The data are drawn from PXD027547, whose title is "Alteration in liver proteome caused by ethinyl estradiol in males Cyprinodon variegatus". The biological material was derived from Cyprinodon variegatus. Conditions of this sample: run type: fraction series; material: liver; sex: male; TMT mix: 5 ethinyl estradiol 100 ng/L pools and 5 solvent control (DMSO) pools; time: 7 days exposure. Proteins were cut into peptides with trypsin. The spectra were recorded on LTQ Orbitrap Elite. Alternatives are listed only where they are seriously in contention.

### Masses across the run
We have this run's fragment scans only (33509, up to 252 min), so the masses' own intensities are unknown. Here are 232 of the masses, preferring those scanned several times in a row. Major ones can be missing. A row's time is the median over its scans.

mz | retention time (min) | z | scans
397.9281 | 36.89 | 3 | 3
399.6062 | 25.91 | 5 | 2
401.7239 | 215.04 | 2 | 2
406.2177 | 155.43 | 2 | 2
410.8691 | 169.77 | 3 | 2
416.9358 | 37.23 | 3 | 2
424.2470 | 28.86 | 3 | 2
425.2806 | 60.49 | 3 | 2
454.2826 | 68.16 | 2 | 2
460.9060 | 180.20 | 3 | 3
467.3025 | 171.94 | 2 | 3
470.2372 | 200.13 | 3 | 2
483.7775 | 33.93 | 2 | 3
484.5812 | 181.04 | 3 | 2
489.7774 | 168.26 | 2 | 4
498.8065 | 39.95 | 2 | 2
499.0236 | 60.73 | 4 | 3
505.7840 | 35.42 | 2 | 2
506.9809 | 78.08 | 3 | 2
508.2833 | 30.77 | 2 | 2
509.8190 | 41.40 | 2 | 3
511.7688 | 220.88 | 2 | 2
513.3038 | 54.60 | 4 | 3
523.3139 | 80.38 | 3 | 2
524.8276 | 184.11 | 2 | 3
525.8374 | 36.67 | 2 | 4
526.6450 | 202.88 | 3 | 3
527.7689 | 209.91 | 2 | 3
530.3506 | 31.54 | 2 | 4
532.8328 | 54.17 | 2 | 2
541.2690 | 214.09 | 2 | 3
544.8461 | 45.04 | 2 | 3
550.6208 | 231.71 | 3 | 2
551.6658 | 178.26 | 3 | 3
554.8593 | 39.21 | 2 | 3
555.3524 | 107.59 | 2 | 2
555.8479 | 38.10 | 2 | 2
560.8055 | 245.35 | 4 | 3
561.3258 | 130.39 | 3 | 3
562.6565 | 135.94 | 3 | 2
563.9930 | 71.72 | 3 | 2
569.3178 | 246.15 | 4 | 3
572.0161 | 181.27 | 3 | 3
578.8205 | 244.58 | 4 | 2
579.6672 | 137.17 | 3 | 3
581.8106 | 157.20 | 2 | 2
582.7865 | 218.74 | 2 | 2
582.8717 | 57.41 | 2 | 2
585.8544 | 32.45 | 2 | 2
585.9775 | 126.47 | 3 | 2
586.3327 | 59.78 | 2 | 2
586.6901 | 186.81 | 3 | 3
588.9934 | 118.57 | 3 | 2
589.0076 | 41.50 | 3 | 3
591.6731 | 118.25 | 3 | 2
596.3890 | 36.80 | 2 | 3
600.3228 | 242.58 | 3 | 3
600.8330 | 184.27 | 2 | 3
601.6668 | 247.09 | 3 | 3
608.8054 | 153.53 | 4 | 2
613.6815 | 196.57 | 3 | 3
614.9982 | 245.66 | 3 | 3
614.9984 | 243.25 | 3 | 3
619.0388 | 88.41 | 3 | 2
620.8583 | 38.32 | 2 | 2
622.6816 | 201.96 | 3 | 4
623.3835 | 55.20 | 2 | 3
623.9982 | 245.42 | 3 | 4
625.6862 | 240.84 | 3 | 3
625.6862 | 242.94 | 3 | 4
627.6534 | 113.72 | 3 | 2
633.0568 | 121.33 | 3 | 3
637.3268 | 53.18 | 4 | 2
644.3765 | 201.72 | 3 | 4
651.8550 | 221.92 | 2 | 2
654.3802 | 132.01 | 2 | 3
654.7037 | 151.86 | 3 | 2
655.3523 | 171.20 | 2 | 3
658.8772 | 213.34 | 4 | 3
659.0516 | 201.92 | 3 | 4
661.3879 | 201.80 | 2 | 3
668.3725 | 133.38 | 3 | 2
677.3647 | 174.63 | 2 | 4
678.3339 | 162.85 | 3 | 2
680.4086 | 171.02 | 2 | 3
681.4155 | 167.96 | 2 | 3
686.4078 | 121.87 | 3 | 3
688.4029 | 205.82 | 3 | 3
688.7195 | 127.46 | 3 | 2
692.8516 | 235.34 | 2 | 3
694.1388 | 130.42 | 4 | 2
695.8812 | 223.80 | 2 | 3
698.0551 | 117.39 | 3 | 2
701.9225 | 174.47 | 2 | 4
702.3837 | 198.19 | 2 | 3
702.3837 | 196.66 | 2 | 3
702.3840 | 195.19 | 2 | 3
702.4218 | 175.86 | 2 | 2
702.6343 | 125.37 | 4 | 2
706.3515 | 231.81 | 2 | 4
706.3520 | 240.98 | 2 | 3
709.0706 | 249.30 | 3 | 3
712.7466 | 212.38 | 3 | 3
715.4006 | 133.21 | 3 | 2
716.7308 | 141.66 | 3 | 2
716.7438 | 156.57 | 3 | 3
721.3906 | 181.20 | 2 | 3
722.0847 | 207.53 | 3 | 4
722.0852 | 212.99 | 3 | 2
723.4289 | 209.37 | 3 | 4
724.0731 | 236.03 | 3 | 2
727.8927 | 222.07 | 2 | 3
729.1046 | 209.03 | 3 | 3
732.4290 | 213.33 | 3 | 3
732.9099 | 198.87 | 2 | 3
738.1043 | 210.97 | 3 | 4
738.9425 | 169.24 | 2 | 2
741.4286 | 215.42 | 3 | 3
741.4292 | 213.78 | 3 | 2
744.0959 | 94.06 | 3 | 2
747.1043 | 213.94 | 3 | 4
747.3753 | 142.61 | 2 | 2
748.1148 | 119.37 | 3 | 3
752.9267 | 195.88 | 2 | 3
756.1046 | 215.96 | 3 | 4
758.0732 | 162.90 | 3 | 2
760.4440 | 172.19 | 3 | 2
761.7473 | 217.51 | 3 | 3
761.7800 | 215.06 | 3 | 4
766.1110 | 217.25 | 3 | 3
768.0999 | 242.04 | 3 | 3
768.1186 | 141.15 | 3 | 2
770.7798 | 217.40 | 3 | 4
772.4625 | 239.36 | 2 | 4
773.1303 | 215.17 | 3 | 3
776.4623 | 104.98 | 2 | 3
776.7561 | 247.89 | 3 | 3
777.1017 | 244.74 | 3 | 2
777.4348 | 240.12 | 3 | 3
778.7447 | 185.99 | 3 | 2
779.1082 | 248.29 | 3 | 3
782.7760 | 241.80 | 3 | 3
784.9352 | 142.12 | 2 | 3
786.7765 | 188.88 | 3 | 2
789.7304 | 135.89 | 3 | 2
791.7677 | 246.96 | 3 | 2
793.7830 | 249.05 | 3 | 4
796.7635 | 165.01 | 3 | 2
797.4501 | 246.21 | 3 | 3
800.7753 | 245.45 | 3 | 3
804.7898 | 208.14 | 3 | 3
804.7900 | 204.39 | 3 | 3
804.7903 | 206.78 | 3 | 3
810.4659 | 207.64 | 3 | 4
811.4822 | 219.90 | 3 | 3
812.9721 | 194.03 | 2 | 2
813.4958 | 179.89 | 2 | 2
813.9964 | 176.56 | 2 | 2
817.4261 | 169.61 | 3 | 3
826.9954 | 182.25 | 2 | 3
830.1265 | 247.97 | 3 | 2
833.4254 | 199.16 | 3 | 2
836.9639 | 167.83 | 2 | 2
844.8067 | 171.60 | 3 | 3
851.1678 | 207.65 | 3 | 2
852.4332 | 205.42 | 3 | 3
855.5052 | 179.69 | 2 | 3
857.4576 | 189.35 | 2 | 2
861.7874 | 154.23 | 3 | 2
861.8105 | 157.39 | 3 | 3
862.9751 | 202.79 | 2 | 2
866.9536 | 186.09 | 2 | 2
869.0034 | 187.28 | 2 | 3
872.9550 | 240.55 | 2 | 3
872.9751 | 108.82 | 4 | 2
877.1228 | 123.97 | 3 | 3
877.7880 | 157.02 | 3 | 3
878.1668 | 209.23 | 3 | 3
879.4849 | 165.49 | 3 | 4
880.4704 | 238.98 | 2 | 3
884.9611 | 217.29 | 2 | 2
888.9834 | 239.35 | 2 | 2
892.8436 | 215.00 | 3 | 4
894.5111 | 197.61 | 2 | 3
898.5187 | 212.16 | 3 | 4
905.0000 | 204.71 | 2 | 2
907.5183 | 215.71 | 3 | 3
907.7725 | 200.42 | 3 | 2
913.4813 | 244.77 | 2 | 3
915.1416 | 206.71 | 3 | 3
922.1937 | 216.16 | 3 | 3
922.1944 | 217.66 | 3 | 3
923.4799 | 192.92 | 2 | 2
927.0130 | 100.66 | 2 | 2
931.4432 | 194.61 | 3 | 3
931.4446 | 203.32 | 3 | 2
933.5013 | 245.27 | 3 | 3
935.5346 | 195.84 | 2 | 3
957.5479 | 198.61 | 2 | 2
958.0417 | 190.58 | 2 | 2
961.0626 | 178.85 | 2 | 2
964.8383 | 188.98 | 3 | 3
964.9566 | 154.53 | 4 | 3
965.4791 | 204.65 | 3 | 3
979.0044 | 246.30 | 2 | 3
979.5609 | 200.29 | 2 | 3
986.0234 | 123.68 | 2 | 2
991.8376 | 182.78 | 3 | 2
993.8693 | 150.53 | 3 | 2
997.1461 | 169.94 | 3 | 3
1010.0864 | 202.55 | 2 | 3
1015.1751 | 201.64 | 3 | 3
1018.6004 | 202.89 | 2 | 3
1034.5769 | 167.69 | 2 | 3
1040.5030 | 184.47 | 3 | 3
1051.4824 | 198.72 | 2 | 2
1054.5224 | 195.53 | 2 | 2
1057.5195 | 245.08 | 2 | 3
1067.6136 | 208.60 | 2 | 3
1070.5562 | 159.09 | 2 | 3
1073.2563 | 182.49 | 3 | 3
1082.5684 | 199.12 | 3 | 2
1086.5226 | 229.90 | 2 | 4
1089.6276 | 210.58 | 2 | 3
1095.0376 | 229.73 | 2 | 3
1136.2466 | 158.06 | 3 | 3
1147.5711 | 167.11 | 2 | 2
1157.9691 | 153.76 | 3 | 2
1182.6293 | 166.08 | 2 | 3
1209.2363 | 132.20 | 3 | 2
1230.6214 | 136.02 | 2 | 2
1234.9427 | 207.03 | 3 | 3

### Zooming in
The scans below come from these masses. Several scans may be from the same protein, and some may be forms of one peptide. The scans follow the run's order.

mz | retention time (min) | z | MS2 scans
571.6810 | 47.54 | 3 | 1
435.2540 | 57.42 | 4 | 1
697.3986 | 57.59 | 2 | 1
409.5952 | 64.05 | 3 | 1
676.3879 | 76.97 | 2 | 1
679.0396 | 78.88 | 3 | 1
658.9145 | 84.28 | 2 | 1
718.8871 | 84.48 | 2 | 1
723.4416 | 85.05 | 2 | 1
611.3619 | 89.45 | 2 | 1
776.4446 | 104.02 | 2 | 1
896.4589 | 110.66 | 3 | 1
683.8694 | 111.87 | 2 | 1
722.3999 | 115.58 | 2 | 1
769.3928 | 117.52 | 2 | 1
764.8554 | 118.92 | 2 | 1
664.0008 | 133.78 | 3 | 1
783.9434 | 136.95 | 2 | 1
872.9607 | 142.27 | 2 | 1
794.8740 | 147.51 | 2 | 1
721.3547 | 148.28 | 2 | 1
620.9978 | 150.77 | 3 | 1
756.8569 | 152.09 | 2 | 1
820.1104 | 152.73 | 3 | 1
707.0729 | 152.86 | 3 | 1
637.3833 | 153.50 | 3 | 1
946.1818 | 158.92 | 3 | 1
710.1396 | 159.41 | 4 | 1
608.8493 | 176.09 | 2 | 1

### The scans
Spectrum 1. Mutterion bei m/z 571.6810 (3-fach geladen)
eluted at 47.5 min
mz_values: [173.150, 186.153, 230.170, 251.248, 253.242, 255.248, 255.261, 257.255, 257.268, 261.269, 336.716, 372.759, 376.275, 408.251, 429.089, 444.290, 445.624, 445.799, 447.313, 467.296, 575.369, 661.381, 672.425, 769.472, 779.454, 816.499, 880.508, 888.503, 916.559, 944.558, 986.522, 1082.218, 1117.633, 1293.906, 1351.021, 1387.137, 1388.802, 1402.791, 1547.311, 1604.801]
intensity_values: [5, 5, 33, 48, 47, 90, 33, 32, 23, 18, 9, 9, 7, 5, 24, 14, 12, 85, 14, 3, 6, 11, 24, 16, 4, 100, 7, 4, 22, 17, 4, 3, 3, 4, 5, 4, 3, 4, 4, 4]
Sequence: (+229.16)-K(+229.16)NDQPPQAK(+229.16), 99%
Peak assignments: 230.170 is cleaved tag | 336.716 is y4++ | 376.275 is y1 | 447.313 is y2 | 575.369 is y3 | 672.425 is y4 | 769.472 is y5 | 816.499 is b3 | 880.508 is y6-NH3 | 916.559 is a4 | 944.558 is b4

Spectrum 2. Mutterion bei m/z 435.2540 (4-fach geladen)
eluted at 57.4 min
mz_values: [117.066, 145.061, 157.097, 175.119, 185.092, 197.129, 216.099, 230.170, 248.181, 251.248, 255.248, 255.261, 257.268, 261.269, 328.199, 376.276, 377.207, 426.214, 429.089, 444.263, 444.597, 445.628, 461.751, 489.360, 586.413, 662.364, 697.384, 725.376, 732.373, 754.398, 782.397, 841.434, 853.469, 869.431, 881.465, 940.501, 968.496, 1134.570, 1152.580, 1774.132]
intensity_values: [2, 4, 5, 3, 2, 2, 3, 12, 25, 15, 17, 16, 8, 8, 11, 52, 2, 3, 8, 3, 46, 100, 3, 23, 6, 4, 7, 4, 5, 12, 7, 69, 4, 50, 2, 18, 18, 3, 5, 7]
Sequence: (+229.16)-SGAASEHVPSPLK(+229.16), 99%
Peak assignments: 230.170 is cleaved tag | 376.276 is y1 | 426.214 is b7-H2O++ | 489.360 is y2 | 586.413 is y3 | 732.373 is b6 | 841.434 is a7 | 869.431 is b7 | 940.501 is a8 | 968.496 is b8 | 1134.570 is b10-H2O | 1152.580 is b10

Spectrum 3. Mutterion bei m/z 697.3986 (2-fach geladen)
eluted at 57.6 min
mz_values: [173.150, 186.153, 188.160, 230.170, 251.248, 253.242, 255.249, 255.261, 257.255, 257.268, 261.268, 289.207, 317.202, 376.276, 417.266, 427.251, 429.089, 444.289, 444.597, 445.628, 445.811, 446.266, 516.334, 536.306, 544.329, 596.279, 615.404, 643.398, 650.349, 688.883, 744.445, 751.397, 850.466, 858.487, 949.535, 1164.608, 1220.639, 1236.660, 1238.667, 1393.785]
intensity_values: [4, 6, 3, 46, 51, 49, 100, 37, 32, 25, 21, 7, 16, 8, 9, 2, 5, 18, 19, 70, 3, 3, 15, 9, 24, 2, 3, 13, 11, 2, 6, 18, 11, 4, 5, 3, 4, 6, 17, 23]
Sequence: (+229.16)-SQVVTNC(+57.02)K(+229.16), 99%
Peak assignments: 230.170 is cleaved tag | 289.207 is a1 | 317.202 is b1 | 376.276 is y1 | 417.266 is a2 | 427.251 is b2-H2O | 516.334 is a3 | 536.306 is y2 | 544.329 is b3 | 615.404 is a4 | 643.398 is b4 | 650.349 is y3 | 688.883 is p-NH3++ | 744.445 is b5 | 751.397 is y4 | 850.466 is y5 | 858.487 is b6 | 949.535 is y6 | 1393.785 is p

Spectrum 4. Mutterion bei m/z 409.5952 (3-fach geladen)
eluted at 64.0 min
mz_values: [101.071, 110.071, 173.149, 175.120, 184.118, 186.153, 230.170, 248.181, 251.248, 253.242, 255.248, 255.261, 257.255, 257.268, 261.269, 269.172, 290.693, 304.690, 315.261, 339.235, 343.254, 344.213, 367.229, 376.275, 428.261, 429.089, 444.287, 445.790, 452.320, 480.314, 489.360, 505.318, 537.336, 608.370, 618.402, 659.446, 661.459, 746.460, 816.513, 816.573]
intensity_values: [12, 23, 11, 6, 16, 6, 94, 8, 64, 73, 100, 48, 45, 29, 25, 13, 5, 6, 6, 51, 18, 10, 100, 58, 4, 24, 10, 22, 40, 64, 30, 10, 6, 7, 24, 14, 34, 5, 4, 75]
Sequence: (+229.16)-LHGALEK(+229.16) isolated at M+1, 99%
Peak assignments: 110.071 is imm. H | 230.170 is cleaved tag | 269.172 is b3++ | 304.690 is b4++ | 315.261 is a1 | 343.254 is b1 | 376.275 is y1 | 452.320 is a2 | 480.314 is b2 | 505.318 is y2 | 537.336 is b3 | 608.370 is b4 | 618.402 is y3 | 746.460 is y5

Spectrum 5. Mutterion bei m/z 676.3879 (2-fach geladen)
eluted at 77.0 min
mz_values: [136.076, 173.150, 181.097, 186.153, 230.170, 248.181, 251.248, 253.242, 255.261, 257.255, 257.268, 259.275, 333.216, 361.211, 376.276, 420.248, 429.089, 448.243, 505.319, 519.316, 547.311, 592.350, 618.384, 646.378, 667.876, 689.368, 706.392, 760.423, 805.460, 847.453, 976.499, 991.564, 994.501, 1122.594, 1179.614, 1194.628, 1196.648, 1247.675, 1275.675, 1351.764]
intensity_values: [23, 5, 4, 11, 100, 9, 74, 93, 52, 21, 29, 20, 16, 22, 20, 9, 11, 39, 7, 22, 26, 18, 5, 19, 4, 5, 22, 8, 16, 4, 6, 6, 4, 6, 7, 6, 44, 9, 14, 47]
Sequence: (+229.16)-MSVVNSEK(+229.16), 99%
Peak assignments: 230.170 is cleaved tag | 333.216 is a1 | 361.211 is b1 | 376.276 is y1 | 420.248 is a2 | 448.243 is b2 | 505.319 is y2 | 519.316 is a3 | 547.311 is b3 | 592.350 is y3 | 618.384 is a4 | 646.378 is b4 | 667.876 is p-NH3++ | 689.368 is y4-NH3 | 706.392 is y4 | 760.423 is b5 | 805.460 is y5 | 847.453 is b6 | 976.499 is b7 | 991.564 is y7 | 1351.764 is p

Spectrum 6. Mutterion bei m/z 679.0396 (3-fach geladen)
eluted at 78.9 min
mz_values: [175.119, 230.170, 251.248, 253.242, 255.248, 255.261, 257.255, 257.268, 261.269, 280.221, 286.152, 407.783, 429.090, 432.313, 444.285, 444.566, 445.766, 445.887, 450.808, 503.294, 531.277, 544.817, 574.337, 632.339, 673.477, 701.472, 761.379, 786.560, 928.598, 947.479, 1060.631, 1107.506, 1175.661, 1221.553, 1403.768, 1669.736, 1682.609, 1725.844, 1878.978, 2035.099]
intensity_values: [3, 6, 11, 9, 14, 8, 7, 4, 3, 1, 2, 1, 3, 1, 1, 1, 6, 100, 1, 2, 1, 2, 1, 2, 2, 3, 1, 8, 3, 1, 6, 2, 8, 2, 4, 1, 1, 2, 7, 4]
Sequence: (+229.16)-K(+229.16)NINC(+57.02)SVEESLQR, 99%
Peak assignments: 175.119 is y1 | 230.170 is cleaved tag | 286.152 is y2-NH3 | 407.783 is b3++ | 503.294 is y4 | 544.817 is b5++ | 632.339 is y5 | 673.477 is a2 | 701.472 is b2 | 761.379 is y6 | 786.560 is a3 | 928.598 is b4 | 947.479 is y8 | 1107.506 is y9 | 1175.661 is b6 | 1221.553 is y10 | 1403.768 is b8 | 2035.099 is p

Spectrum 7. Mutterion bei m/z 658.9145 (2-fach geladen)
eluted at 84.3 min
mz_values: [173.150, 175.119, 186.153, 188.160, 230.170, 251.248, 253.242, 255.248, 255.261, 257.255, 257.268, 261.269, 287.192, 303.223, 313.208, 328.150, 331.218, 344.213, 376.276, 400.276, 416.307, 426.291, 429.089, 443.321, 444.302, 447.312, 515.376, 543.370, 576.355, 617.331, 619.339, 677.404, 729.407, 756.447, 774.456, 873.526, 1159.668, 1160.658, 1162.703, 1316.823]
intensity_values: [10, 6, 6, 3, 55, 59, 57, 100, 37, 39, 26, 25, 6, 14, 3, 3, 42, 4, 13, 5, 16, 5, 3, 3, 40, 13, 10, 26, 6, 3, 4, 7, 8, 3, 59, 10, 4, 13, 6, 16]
Sequence: (+229.16)-TIVPTEAK(+229.16), 99%
Peak assignments: 230.170 is cleaved tag | 303.223 is a1 | 328.150 is internal PTE | 331.218 is b1 | 376.276 is y1 | 416.307 is a2 | 426.291 is b2-H2O | 444.302 is b2 | 447.312 is y2 | 515.376 is a3 | 543.370 is b3 | 576.355 is y3 | 677.404 is y4 | 756.447 is y5-H2O | 774.456 is y5 | 873.526 is y6 | 1316.823 is p

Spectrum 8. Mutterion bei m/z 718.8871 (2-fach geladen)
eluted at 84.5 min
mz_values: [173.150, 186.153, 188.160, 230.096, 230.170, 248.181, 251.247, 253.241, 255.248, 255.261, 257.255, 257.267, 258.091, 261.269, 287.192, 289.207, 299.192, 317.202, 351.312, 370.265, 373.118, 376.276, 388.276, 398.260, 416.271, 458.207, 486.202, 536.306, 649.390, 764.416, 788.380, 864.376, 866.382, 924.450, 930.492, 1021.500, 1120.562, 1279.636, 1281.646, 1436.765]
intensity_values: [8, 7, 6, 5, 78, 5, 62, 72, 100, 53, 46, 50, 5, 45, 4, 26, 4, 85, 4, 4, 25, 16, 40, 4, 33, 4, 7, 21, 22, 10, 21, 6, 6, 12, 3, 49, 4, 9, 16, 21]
Sequence: (+229.16)-SVPC(+57.02)DLC(+57.02)K(+229.16), 99%
Peak assignments: 230.170 is cleaved tag | 289.207 is a1 | 317.202 is b1 | 373.118 is internal PC(+57.02)D | 376.276 is y1 | 388.276 is a2 | 398.260 is b2-H2O | 416.271 is b2 | 486.202 is internal PC(+57.02)DL | 536.306 is y2 | 649.390 is y3 | 764.416 is y4 | 788.380 is b5 | 924.450 is y5 | 1021.500 is y6 | 1120.562 is y7 | 1436.765 is p

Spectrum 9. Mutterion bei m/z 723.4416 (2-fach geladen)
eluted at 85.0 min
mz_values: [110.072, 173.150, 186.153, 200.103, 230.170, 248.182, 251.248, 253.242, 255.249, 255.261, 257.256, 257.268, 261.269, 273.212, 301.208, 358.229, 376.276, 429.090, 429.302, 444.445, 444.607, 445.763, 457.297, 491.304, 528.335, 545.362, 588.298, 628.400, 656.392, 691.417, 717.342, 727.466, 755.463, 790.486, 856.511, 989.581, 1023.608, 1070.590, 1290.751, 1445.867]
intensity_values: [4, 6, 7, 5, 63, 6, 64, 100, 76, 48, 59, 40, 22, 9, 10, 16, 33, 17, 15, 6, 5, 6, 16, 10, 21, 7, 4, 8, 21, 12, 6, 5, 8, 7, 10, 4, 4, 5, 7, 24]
Sequence: (+229.16)-AGVAQVTVDK(+229.16), 99%
Peak assignments: 230.170 is cleaved tag | 273.212 is a1 | 301.208 is b1 | 358.229 is b2 | 376.276 is y1 | 429.302 is a3 | 457.297 is b3 | 491.304 is y2 | 528.335 is b4 | 628.400 is a5 | 656.392 is b5 | 691.417 is y4 | 727.466 is a6 | 755.463 is b6 | 790.486 is y5 | 856.511 is b7 | 989.581 is y7 | 1445.867 is p

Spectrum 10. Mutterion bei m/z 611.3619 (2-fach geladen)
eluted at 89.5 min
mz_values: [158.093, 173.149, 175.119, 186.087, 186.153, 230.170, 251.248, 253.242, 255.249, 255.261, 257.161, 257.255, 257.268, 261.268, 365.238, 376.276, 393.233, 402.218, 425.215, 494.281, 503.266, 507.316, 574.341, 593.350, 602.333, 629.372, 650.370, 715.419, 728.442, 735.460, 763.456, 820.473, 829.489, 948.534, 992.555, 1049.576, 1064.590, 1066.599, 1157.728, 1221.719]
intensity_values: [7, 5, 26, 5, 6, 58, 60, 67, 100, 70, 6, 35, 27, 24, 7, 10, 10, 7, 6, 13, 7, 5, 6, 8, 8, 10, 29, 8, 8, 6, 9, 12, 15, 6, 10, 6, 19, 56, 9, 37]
Sequence: (+229.16)-YTVGLGQVR, 99%
Peak assignments: 158.093 is y1-NH3 | 175.119 is y1 | 230.170 is cleaved tag | 257.161 is y2-NH3 | 365.238 is a1 | 393.233 is b1 | 494.281 is b2 | 593.350 is b3 | 629.372 is y6 | 650.370 is b4 | 728.442 is y7 | 735.460 is a5 | 763.456 is b5 | 820.473 is b6 | 829.489 is y8 | 948.534 is b7 | 1221.719 is p

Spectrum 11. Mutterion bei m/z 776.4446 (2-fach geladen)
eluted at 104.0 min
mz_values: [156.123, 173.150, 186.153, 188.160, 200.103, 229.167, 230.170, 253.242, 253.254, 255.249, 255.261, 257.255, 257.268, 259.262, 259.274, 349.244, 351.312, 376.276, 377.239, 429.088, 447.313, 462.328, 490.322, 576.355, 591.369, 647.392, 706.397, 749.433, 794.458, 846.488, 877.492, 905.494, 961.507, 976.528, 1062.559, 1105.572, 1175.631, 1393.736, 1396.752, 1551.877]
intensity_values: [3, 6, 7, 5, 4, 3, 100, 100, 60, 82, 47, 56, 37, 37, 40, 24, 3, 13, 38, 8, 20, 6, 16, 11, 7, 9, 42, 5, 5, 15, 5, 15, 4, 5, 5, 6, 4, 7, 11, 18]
Sequence: (+229.16)-FLTDAQAEAK(+229.16), 99%
Peak assignments: 230.170 is cleaved tag | 349.244 is a1 | 376.276 is y1 | 377.239 is b1 | 447.313 is y2 | 462.328 is a2 | 490.322 is b2 | 576.355 is y3 | 591.369 is b3 | 647.392 is y4 | 706.397 is b4 | 846.488 is y6 | 877.492 is a6 | 905.494 is b6 | 961.507 is y7 | 976.528 is b7 | 1062.559 is y8 | 1105.572 is b8 | 1551.877 is p

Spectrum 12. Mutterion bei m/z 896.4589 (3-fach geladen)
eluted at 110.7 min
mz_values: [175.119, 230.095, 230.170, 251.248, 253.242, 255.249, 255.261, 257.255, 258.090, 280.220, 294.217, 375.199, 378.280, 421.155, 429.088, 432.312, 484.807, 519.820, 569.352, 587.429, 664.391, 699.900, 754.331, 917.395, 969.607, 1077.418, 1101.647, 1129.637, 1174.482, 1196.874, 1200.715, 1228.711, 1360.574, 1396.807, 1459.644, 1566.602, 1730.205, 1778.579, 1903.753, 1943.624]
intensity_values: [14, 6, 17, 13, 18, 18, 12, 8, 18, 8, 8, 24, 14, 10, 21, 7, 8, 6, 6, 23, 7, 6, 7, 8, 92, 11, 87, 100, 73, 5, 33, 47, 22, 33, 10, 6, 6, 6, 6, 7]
Sequence: (+229.16)-K(+229.16)PVADC(+57.02)VVSVPC(+57.02)YYTDAER, 99%
Peak assignments: 175.119 is y1 | 230.095 is internal PC(+57.02)-CO | 230.170 is cleaved tag | 258.090 is internal PC(+57.02) | 294.217 is b1++ | 375.199 is y3 | 587.429 is b1 | 664.391 is b8++ | 754.331 is y6 | 917.395 is y7 | 969.607 is b5 | 1077.418 is y8 | 1101.647 is a6 | 1129.637 is b6 | 1174.482 is y9 | 1200.715 is a7 | 1228.711 is b7 | 1360.574 is y11 | 1396.807 is b9-H2O | 1459.644 is y12

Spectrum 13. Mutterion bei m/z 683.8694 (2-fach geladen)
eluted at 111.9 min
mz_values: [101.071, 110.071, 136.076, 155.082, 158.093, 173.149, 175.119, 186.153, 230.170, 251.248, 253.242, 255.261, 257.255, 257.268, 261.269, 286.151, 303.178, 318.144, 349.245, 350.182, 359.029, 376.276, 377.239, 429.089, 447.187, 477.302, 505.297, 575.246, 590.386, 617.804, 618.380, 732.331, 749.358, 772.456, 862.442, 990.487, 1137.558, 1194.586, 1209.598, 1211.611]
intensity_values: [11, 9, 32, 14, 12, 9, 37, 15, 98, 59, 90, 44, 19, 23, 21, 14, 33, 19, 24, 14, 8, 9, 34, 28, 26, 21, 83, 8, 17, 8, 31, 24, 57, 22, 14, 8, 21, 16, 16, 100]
Sequence: (+229.16)-FQIPGYEQR, 99%
Peak assignments: 101.071 is imm. Q | 136.076 is imm. Y | 155.082 is internal PG | 158.093 is y1-NH3 | 175.119 is y1 | 230.170 is cleaved tag | 286.151 is y2-NH3 | 303.178 is y2 | 318.144 is y5-NH3++ | 349.245 is a1 | 377.239 is b1 | 447.187 is internal PGYE | 477.302 is a2 | 505.297 is b2 | 575.246 is internal PGYEQ | 590.386 is a3 | 618.380 is b3 | 732.331 is y6-NH3 | 749.358 is y6 | 772.456 is b5 | 862.442 is y7

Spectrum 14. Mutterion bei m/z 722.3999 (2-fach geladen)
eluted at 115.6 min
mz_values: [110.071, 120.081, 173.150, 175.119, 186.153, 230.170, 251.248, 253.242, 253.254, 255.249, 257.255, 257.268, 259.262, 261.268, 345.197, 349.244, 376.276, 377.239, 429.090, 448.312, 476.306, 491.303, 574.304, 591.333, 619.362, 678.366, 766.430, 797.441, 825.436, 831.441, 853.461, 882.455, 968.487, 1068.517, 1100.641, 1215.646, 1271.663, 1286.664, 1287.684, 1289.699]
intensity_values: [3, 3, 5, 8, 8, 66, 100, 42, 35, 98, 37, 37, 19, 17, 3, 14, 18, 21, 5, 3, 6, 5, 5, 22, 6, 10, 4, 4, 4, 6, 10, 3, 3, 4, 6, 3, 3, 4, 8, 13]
Sequence: (+229.16)-FVDSFGADK(+229.16), 99%
Peak assignments: 120.081 is imm. F | 230.170 is cleaved tag | 349.244 is a1 | 376.276 is y1 | 377.239 is b1 | 448.312 is a2 | 476.306 is b2 | 491.303 is y2 | 591.333 is b3 | 619.362 is y4 | 678.366 is b4 | 766.430 is y5 | 797.441 is a5 | 825.436 is b5 | 853.461 is y6 | 882.455 is b6 | 968.487 is y7 | 1068.517 is b8

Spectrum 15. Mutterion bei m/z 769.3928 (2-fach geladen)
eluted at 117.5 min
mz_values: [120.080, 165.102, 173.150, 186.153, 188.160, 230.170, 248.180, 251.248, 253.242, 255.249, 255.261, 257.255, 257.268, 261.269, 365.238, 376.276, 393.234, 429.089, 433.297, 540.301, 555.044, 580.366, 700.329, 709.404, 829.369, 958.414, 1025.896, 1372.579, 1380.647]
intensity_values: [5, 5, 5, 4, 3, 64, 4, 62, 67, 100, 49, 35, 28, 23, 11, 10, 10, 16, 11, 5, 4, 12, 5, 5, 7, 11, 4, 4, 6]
Sequence: (+229.16)-YFC(+57.02)EEFGK(+229.16), 99%
Peak assignments: 120.080 is imm. F | 230.170 is cleaved tag | 365.238 is a1 | 376.276 is y1 | 393.234 is b1 | 433.297 is y2 | 540.301 is b2 | 580.366 is y3 | 700.329 is b3 | 709.404 is y4 | 829.369 is b4 | 958.414 is b5

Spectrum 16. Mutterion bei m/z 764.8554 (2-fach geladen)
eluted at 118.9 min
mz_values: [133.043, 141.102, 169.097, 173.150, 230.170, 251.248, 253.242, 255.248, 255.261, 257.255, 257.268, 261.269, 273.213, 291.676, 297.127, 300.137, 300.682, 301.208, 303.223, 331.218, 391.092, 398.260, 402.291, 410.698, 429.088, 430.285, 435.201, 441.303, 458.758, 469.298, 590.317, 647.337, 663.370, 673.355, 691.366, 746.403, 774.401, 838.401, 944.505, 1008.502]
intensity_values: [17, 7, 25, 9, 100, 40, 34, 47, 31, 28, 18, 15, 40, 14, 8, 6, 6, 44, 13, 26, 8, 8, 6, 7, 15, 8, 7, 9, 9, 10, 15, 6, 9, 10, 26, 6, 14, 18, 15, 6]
Sequence: (+229.16)-TVC(+57.02)TM(+15.99)LGLC(+57.02)ND, 99%
Peak assignments: 133.043 is imm. C(cam) | 230.170 is cleaved tag | 303.223 is a1 | 331.218 is b1 | 391.092 is y3-NH3 | 402.291 is a2 | 430.285 is b2 | 590.317 is b3 | 663.370 is a4 | 673.355 is b4-H2O | 691.366 is b4 | 774.401 is b5-CH4SO | 838.401 is b5 | 944.505 is b7-CH4SO | 1008.502 is b7

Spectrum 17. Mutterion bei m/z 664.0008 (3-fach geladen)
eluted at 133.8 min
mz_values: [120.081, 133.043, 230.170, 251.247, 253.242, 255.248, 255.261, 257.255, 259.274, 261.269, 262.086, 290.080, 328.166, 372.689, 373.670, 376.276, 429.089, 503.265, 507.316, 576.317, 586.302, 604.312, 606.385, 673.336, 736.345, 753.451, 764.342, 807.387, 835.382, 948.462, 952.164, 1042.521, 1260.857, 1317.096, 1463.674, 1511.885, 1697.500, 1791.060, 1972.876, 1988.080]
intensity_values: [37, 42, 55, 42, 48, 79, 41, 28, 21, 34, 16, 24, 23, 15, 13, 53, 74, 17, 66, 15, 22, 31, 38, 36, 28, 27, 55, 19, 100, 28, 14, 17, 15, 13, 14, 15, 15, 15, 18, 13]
Sequence: (+229.16)-ESGTC(+57.02)AIC(+57.02)EFVMK(+229.16), 99%
Peak assignments: 120.081 is imm. F | 133.043 is imm. C(cam) | 230.170 is cleaved tag | 376.276 is y1 | 503.265 is b3 | 507.316 is y2 | 576.317 is a4 | 586.302 is b4-H2O | 604.312 is b4 | 606.385 is y3 | 736.345 is a5 | 753.451 is y4 | 764.342 is b5 | 807.387 is y12-H2O++ | 835.382 is b6 | 948.462 is b7 | 1042.521 is y6

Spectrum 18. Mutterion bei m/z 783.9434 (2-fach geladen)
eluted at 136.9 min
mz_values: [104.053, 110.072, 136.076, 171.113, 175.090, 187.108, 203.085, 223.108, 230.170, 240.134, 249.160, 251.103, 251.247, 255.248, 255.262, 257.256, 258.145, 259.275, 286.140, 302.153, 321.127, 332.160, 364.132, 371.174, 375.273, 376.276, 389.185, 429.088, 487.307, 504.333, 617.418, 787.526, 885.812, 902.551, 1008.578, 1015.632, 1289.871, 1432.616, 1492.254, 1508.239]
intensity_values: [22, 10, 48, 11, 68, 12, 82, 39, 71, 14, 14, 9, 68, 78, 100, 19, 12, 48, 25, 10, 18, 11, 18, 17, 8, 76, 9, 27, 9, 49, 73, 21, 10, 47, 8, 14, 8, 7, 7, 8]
Sequence: MAVSYIDGILQK(+229.16), 99%
Peak assignments: 104.053 is imm. M | 136.076 is imm. Y | 171.113 is internal AV | 175.090 is a2 | 187.108 is internal VS | 203.085 is b2 | 223.108 is internal SY-CO | 230.170 is cleaved tag | 240.134 is internal AVS-H2O | 251.103 is internal SY | 258.145 is internal AVS | 286.140 is internal IDG | 302.153 is b3 | 371.174 is b4-H2O | 376.276 is y1 | 389.185 is b4 | 487.307 is y2-NH3 | 504.333 is y2 | 617.418 is y3 | 787.526 is y5 | 902.551 is y6 | 1015.632 is y7

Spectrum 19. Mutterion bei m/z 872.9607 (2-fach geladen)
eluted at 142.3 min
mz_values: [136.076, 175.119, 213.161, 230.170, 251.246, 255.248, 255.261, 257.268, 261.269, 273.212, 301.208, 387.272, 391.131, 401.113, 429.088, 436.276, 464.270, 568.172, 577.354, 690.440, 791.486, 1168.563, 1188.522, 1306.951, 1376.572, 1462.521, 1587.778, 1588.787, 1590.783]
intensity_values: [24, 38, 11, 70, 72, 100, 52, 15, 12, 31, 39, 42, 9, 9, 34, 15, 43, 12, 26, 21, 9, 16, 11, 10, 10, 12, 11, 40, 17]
Sequence: (+229.16)-AYILTC(+57.02)EYDVLR, 99%
Peak assignments: 136.076 is imm. Y | 175.119 is y1 | 230.170 is cleaved tag | 273.212 is a1 | 301.208 is b1 | 387.272 is y3 | 391.131 is internal TC(+57.02)E | 436.276 is a2 | 464.270 is b2 | 568.172 is internal C(+57.02)EYD | 577.354 is b3 | 690.440 is b4 | 791.486 is b5 | 1168.563 is y9

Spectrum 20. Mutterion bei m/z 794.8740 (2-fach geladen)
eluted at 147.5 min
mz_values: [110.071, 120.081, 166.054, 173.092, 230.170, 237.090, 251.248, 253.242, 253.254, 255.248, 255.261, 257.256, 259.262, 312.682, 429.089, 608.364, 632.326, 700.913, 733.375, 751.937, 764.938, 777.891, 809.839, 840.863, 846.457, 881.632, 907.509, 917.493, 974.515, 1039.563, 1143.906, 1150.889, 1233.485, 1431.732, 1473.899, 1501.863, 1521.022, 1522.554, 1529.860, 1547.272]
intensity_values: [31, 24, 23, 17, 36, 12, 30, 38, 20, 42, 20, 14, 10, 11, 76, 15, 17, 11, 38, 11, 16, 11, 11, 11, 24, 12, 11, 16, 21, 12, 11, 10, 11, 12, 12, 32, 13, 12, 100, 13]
Sequence: (+229.16)-EIC(+57.02)TLAGFC(+57.02)AAM(+15.99), 99%
Peak assignments: 120.081 is imm. F | 166.054 is y1 | 173.092 is y2-CH4SO | 230.170 is cleaved tag | 237.090 is y2 | 632.326 is b3 | 733.375 is b4 | 846.457 is b5 | 917.493 is b6 | 974.515 is b7

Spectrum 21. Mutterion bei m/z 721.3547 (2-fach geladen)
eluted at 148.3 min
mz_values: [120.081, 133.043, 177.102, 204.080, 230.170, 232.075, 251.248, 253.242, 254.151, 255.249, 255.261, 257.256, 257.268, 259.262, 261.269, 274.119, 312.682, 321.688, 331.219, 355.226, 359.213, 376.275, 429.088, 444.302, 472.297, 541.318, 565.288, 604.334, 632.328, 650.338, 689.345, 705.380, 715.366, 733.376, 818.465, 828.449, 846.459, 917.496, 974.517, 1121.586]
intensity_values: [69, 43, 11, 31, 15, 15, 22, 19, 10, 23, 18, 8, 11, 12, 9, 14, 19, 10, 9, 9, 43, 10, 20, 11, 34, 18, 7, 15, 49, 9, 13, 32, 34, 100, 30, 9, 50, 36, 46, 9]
Relative to scan 20, this peptide measures about 147.04 Da lighter. The peaks in common include that scan's b3, b4, b5, b6 and b7.
Sequence: (+229.16)-EIC(+57.02)TLAGFC(+57.02)AA, 99%
Peak assignments: 120.081 is imm. F | 133.043 is imm. C(cam) | 204.080 is internal C(+57.02)A-CO | 230.170 is cleaved tag | 232.075 is internal C(+57.02)A | 331.219 is a1 | 359.213 is b1 | 444.302 is a2 | 472.297 is b2 | 604.334 is a3 | 632.328 is b3 | 705.380 is a4 | 715.366 is b4-H2O | 733.376 is b4 | 818.465 is a5 | 828.449 is b5-H2O | 846.459 is b5 | 917.496 is b6 | 974.517 is b7 | 1121.586 is b8

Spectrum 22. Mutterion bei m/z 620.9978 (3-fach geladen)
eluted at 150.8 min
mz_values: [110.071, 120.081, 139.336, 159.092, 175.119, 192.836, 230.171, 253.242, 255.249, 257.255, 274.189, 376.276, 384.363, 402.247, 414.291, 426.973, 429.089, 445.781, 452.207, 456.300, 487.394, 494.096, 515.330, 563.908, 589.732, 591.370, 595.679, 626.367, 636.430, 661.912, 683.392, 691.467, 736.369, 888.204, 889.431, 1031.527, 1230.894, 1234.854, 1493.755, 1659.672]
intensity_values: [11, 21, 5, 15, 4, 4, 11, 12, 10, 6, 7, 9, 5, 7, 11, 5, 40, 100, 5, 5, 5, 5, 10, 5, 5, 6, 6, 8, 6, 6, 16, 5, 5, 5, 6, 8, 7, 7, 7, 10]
Sequence: (+229.16)-IAPDGFSNWELGAVR, 99%
Peak assignments: 120.081 is imm. F | 159.092 is imm. W | 175.119 is y1 | 230.171 is cleaved tag | 274.189 is y2 | 402.247 is y4 | 414.291 is b2 | 515.330 is y5 | 626.367 is b4 | 683.392 is b5 | 1031.527 is b8

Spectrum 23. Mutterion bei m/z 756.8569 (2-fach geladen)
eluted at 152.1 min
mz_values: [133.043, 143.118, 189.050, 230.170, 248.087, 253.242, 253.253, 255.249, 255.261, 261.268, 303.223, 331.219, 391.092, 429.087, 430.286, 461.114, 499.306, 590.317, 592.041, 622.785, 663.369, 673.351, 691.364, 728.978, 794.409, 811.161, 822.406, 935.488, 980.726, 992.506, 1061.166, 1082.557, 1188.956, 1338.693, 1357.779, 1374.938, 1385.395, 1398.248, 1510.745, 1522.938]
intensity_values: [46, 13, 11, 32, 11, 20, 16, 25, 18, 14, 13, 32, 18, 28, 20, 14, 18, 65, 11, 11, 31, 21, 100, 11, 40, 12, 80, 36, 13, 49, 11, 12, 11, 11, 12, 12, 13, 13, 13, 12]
Relative to scan 16, the neutral mass is about 16.00 Da lighter. Shared peaks include that scan's b1, b2, b3 and b4. Moved by the same mass: that scan's b5 to 822.406, b7 to 992.506.
Sequence: (+229.16)-TVC(+57.02)TMLGLC(+57.02)ND, 99%
Peak assignments: 133.043 is imm. C(cam) | 230.170 is cleaved tag | 248.087 is y2 | 303.223 is a1 | 331.219 is b1 | 391.092 is y3-NH3 | 430.286 is b2 | 590.317 is b3 | 663.369 is a4 | 673.351 is b4-H2O | 691.364 is b4 | 794.409 is a5 | 822.406 is b5 | 935.488 is b6 | 992.506 is b7

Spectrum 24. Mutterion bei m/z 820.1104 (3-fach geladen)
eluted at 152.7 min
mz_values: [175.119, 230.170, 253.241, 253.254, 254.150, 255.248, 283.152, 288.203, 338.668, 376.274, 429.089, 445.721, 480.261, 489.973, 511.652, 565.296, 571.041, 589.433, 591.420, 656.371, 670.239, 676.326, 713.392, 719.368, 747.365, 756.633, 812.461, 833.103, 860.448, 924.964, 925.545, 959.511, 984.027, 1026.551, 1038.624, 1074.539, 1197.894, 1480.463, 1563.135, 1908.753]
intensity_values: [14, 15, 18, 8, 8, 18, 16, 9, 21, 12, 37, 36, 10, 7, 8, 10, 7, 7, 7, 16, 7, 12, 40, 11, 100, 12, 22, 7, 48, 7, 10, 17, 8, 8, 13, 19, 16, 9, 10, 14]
Sequence: (+229.16)-ASC(+57.02)QAIVDTGTSLIVGPAAEIR, 99%
Peak assignments: 175.119 is y1 | 230.170 is cleaved tag | 254.150 is internal VGP | 288.203 is y2 | 656.371 is y6 | 676.326 is b4 | 713.392 is y7 | 719.368 is a5 | 747.365 is b5 | 812.461 is y8 | 860.448 is b6 | 925.545 is y9 | 959.511 is b7 | 1038.624 is y10 | 1074.539 is b8

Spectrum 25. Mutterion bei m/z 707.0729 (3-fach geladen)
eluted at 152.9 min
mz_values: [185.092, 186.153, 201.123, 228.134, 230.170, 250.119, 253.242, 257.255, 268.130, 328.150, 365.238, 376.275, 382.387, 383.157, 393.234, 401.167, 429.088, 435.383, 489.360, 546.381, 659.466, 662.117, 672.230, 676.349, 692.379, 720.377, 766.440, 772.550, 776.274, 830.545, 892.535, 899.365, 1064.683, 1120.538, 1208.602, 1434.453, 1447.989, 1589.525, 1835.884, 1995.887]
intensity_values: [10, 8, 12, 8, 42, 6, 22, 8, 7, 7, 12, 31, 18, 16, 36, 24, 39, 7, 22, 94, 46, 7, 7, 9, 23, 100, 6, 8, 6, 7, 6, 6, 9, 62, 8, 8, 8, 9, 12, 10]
Sequence: (+229.16)-YPTEPSTDINILGLK(+229.16), 99%
Peak assignments: 185.092 is internal PS | 228.134 is internal IN | 230.170 is cleaved tag | 328.150 is internal PTE | 365.238 is a1 | 376.275 is y1 | 393.234 is b1 | 401.167 is internal PSTD | 489.360 is y2 | 546.381 is y3 | 659.466 is y4 | 692.379 is a4 | 720.377 is b4 | 772.550 is y5 | 1120.538 is b8

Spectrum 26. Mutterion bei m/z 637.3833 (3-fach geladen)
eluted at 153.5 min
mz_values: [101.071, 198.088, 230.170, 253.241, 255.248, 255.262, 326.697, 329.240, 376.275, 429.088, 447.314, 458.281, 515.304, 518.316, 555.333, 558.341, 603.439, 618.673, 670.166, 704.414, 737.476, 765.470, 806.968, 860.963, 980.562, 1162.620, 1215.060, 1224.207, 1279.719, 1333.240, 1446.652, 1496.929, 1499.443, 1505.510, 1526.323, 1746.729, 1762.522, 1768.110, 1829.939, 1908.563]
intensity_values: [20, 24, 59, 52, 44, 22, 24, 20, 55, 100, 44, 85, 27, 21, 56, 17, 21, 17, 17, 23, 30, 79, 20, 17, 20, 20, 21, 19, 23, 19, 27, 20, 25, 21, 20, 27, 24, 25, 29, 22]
Sequence: (+229.16)-VEPPLQSLLEQAK(+229.16), 99%
Peak assignments: 101.071 is imm. Q | 230.170 is cleaved tag | 329.240 is b1 | 376.275 is y1 | 447.314 is y2 | 458.281 is b2 | 555.333 is b3 | 558.341 is y3-NH3 | 704.414 is y4 | 737.476 is a5 | 765.470 is b5 | 980.562 is b7

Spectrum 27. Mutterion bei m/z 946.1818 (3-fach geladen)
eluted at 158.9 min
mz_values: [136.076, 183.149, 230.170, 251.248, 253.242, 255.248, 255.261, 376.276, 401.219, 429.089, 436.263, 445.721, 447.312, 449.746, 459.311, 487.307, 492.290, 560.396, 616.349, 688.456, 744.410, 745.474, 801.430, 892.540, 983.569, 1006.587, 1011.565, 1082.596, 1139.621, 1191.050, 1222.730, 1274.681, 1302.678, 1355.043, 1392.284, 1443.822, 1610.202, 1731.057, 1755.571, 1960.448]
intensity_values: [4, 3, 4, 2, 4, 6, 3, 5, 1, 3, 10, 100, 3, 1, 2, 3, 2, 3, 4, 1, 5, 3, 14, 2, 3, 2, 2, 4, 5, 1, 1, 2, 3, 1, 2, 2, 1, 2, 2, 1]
Sequence: (+229.16)-TGVEQGPIAGYLAESQNFGQLAK(+229.16), 99%
Peak assignments: 136.076 is imm. Y | 230.170 is cleaved tag | 376.276 is y1 | 447.312 is y2 | 459.311 is a3 | 487.307 is b3 | 560.396 is y3 | 616.349 is b4 | 688.456 is y4 | 744.410 is b5 | 745.474 is y5 | 801.430 is b6 | 892.540 is y6 | 983.569 is a8 | 1006.587 is y7 | 1011.565 is b8 | 1082.596 is b9 | 1139.621 is b10 | 1302.678 is b11

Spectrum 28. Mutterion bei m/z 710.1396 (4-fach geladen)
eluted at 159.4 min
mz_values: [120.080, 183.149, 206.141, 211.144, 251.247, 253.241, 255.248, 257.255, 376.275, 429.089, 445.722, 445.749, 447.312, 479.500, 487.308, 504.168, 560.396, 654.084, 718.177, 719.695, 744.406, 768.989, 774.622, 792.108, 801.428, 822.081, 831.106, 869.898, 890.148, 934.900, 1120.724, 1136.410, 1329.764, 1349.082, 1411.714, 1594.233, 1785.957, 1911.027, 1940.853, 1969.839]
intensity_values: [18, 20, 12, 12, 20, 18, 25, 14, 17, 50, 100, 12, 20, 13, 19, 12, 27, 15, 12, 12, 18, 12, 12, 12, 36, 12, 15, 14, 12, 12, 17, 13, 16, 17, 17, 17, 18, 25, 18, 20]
Sequence: (+229.16)-TGVEQGPIAGYLAESQNFGQLAK(+229.16) isolated at M+1, 90%
Peak assignments: 120.080 is imm. F | 376.275 is y1 | 447.312 is y2 | 487.308 is b3 | 560.396 is y3 | 744.406 is b5 | 801.428 is b6

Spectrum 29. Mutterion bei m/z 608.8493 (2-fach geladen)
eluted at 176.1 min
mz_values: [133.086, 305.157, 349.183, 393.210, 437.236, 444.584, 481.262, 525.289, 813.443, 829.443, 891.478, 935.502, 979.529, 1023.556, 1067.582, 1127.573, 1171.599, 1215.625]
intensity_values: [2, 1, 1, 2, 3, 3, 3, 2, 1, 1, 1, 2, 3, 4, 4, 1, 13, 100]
Sequence: not identified

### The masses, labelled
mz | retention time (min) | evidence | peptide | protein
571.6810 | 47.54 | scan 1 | (+229.16)-K(+229.16)NDQPPQAK(+229.16) | a variant or close relative of Heat shock protein 4b (A0A3Q2DAN5)
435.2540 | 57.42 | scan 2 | (+229.16)-SGAASEHVPSPLK(+229.16) | Hydroxymethylglutaryl-CoA synthase (A0A3Q2EHD3)
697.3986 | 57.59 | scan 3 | (+229.16)-SQVVTNC(+57.02)K(+229.16) | Heat shock protein 4b (A0A3Q2DAN5)
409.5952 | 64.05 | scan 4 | (+229.16)-LHGALEK(+229.16) isolated at M+1 | a variant or close relative of Heat shock protein 4b (A0A3Q2DAN5)
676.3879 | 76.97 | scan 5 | (+229.16)-MSVVNSEK(+229.16) | Apolipoprotein Ba (A0A3Q2DN84)
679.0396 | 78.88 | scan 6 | (+229.16)-K(+229.16)NINC(+57.02)SVEESLQR | hydroxymethylglutaryl-CoA lyase (A0A3Q2CNW6)
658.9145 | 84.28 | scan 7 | (+229.16)-TIVPTEAK(+229.16) | hydroxymethylglutaryl-CoA lyase (A0A3Q2CNW6)
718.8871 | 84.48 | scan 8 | (+229.16)-SVPC(+57.02)DLC(+57.02)K(+229.16) | Prosaposin (A0A3Q2CDA2)
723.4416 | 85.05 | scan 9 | (+229.16)-AGVAQVTVDK(+229.16) | enoyl-CoA hydratase (A0A3Q2EJ81)
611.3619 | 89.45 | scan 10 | (+229.16)-YTVGLGQVR | Hydroxymethylglutaryl-CoA synthase (A0A3Q2EHD3)
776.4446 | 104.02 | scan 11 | (+229.16)-FLTDAQAEAK(+229.16) | Prosaposin (A0A3Q2CDA2)
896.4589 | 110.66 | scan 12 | (+229.16)-K(+229.16)PVADC(+57.02)VVSVPC(+57.02)YYTDAER | Heat shock protein 4b (A0A3Q2DAN5)
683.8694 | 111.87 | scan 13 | (+229.16)-FQIPGYEQR | Apolipoprotein Ba (A0A3Q2DN84)
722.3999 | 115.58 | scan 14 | (+229.16)-FVDSFGADK(+229.16) | enoyl-CoA hydratase (A0A3Q2EJ81)
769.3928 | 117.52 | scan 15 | (+229.16)-YFC(+57.02)EEFGK(+229.16) | Heat shock protein 4b (A0A3Q2DAN5)
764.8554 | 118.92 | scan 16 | (+229.16)-TVC(+57.02)TM(+15.99)LGLC(+57.02)ND | Prosaposin (A0A3Q2CDA2)
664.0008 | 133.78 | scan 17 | (+229.16)-ESGTC(+57.02)AIC(+57.02)EFVMK(+229.16) | Prosaposin (A0A3Q2CDA2)
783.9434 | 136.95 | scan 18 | MAVSYIDGILQK(+229.16) | Prosaposin (A0A3Q2CDA2)
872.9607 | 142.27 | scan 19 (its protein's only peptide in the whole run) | (+229.16)-AYILTC(+57.02)EYDVLR | Neutral cholesterol ester hydrolase 1 (A0A3Q2DBA8) (rests on one peptide)
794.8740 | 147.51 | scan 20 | (+229.16)-EIC(+57.02)TLAGFC(+57.02)AAM(+15.99) | Prosaposin (A0A3Q2CDA2)
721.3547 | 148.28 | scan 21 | (+229.16)-EIC(+57.02)TLAGFC(+57.02)AA | Prosaposin (A0A3Q2CDA2)
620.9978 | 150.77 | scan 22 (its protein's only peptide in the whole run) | (+229.16)-IAPDGFSNWELGAVR | Sushi domain containing 2 (A0A3Q2DGF0) (rests on one peptide)
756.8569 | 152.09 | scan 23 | (+229.16)-TVC(+57.02)TMLGLC(+57.02)ND | Prosaposin (A0A3Q2CDA2)
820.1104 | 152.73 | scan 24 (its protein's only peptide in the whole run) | (+229.16)-ASC(+57.02)QAIVDTGTSLIVGPAAEIR | Cathepsin D-like (A0A3Q2FFH7) (rests on one peptide)
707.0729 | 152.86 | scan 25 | (+229.16)-YPTEPSTDINILGLK(+229.16) | Apolipoprotein Ba (A0A3Q2DN84)
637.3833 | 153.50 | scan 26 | (+229.16)-VEPPLQSLLEQAK(+229.16) | Heat shock protein 4b (A0A3Q2DAN5)
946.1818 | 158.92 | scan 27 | (+229.16)-TGVEQGPIAGYLAESQNFGQLAK(+229.16) | enoyl-CoA hydratase (A0A3Q2EJ81)
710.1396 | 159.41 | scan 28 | (+229.16)-TGVEQGPIAGYLAESQNFGQLAK(+229.16) isolated at M+1 | enoyl-CoA hydratase (A0A3Q2EJ81)
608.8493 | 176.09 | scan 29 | unknown | -

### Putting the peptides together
- Scans 1, 3, 4, 12, 15 and 26: 6 peptides of Heat shock protein 4b (A0A3Q2DAN5) or of its close relatives.
- Scans 2 and 10: 2 peptides of Hydroxymethylglutaryl-CoA synthase (A0A3Q2EHD3). These scans cover residues 86-94 and 524-536 of its 554 residues.
- Scans 5, 13 and 25: 3 peptides of Apolipoprotein Ba (A0A3Q2DN84). These scans cover residues 47-69 and 182-190 of its 420 residues.
- Scans 6 and 7: 2 peptides of hydroxymethylglutaryl-CoA lyase (A0A3Q2CNW6). These scans cover residues 63-70 and 151-163 of its 339 residues.
- Scans 8, 11, 16, 17, 18, 20, 21 and 23: 7 peptides of Prosaposin (A0A3Q2CDA2). These scans cover residues 58-65, 207-216, 268-279, 323-335, 392-402 and 427-438 of its 537 residues.
- Scans 9, 14, 27 and 28: 3 peptides of enoyl-CoA hydratase (A0A3Q2EJ81). These scans cover residues 296-318, 360-369 and 600-608 of its 643 residues.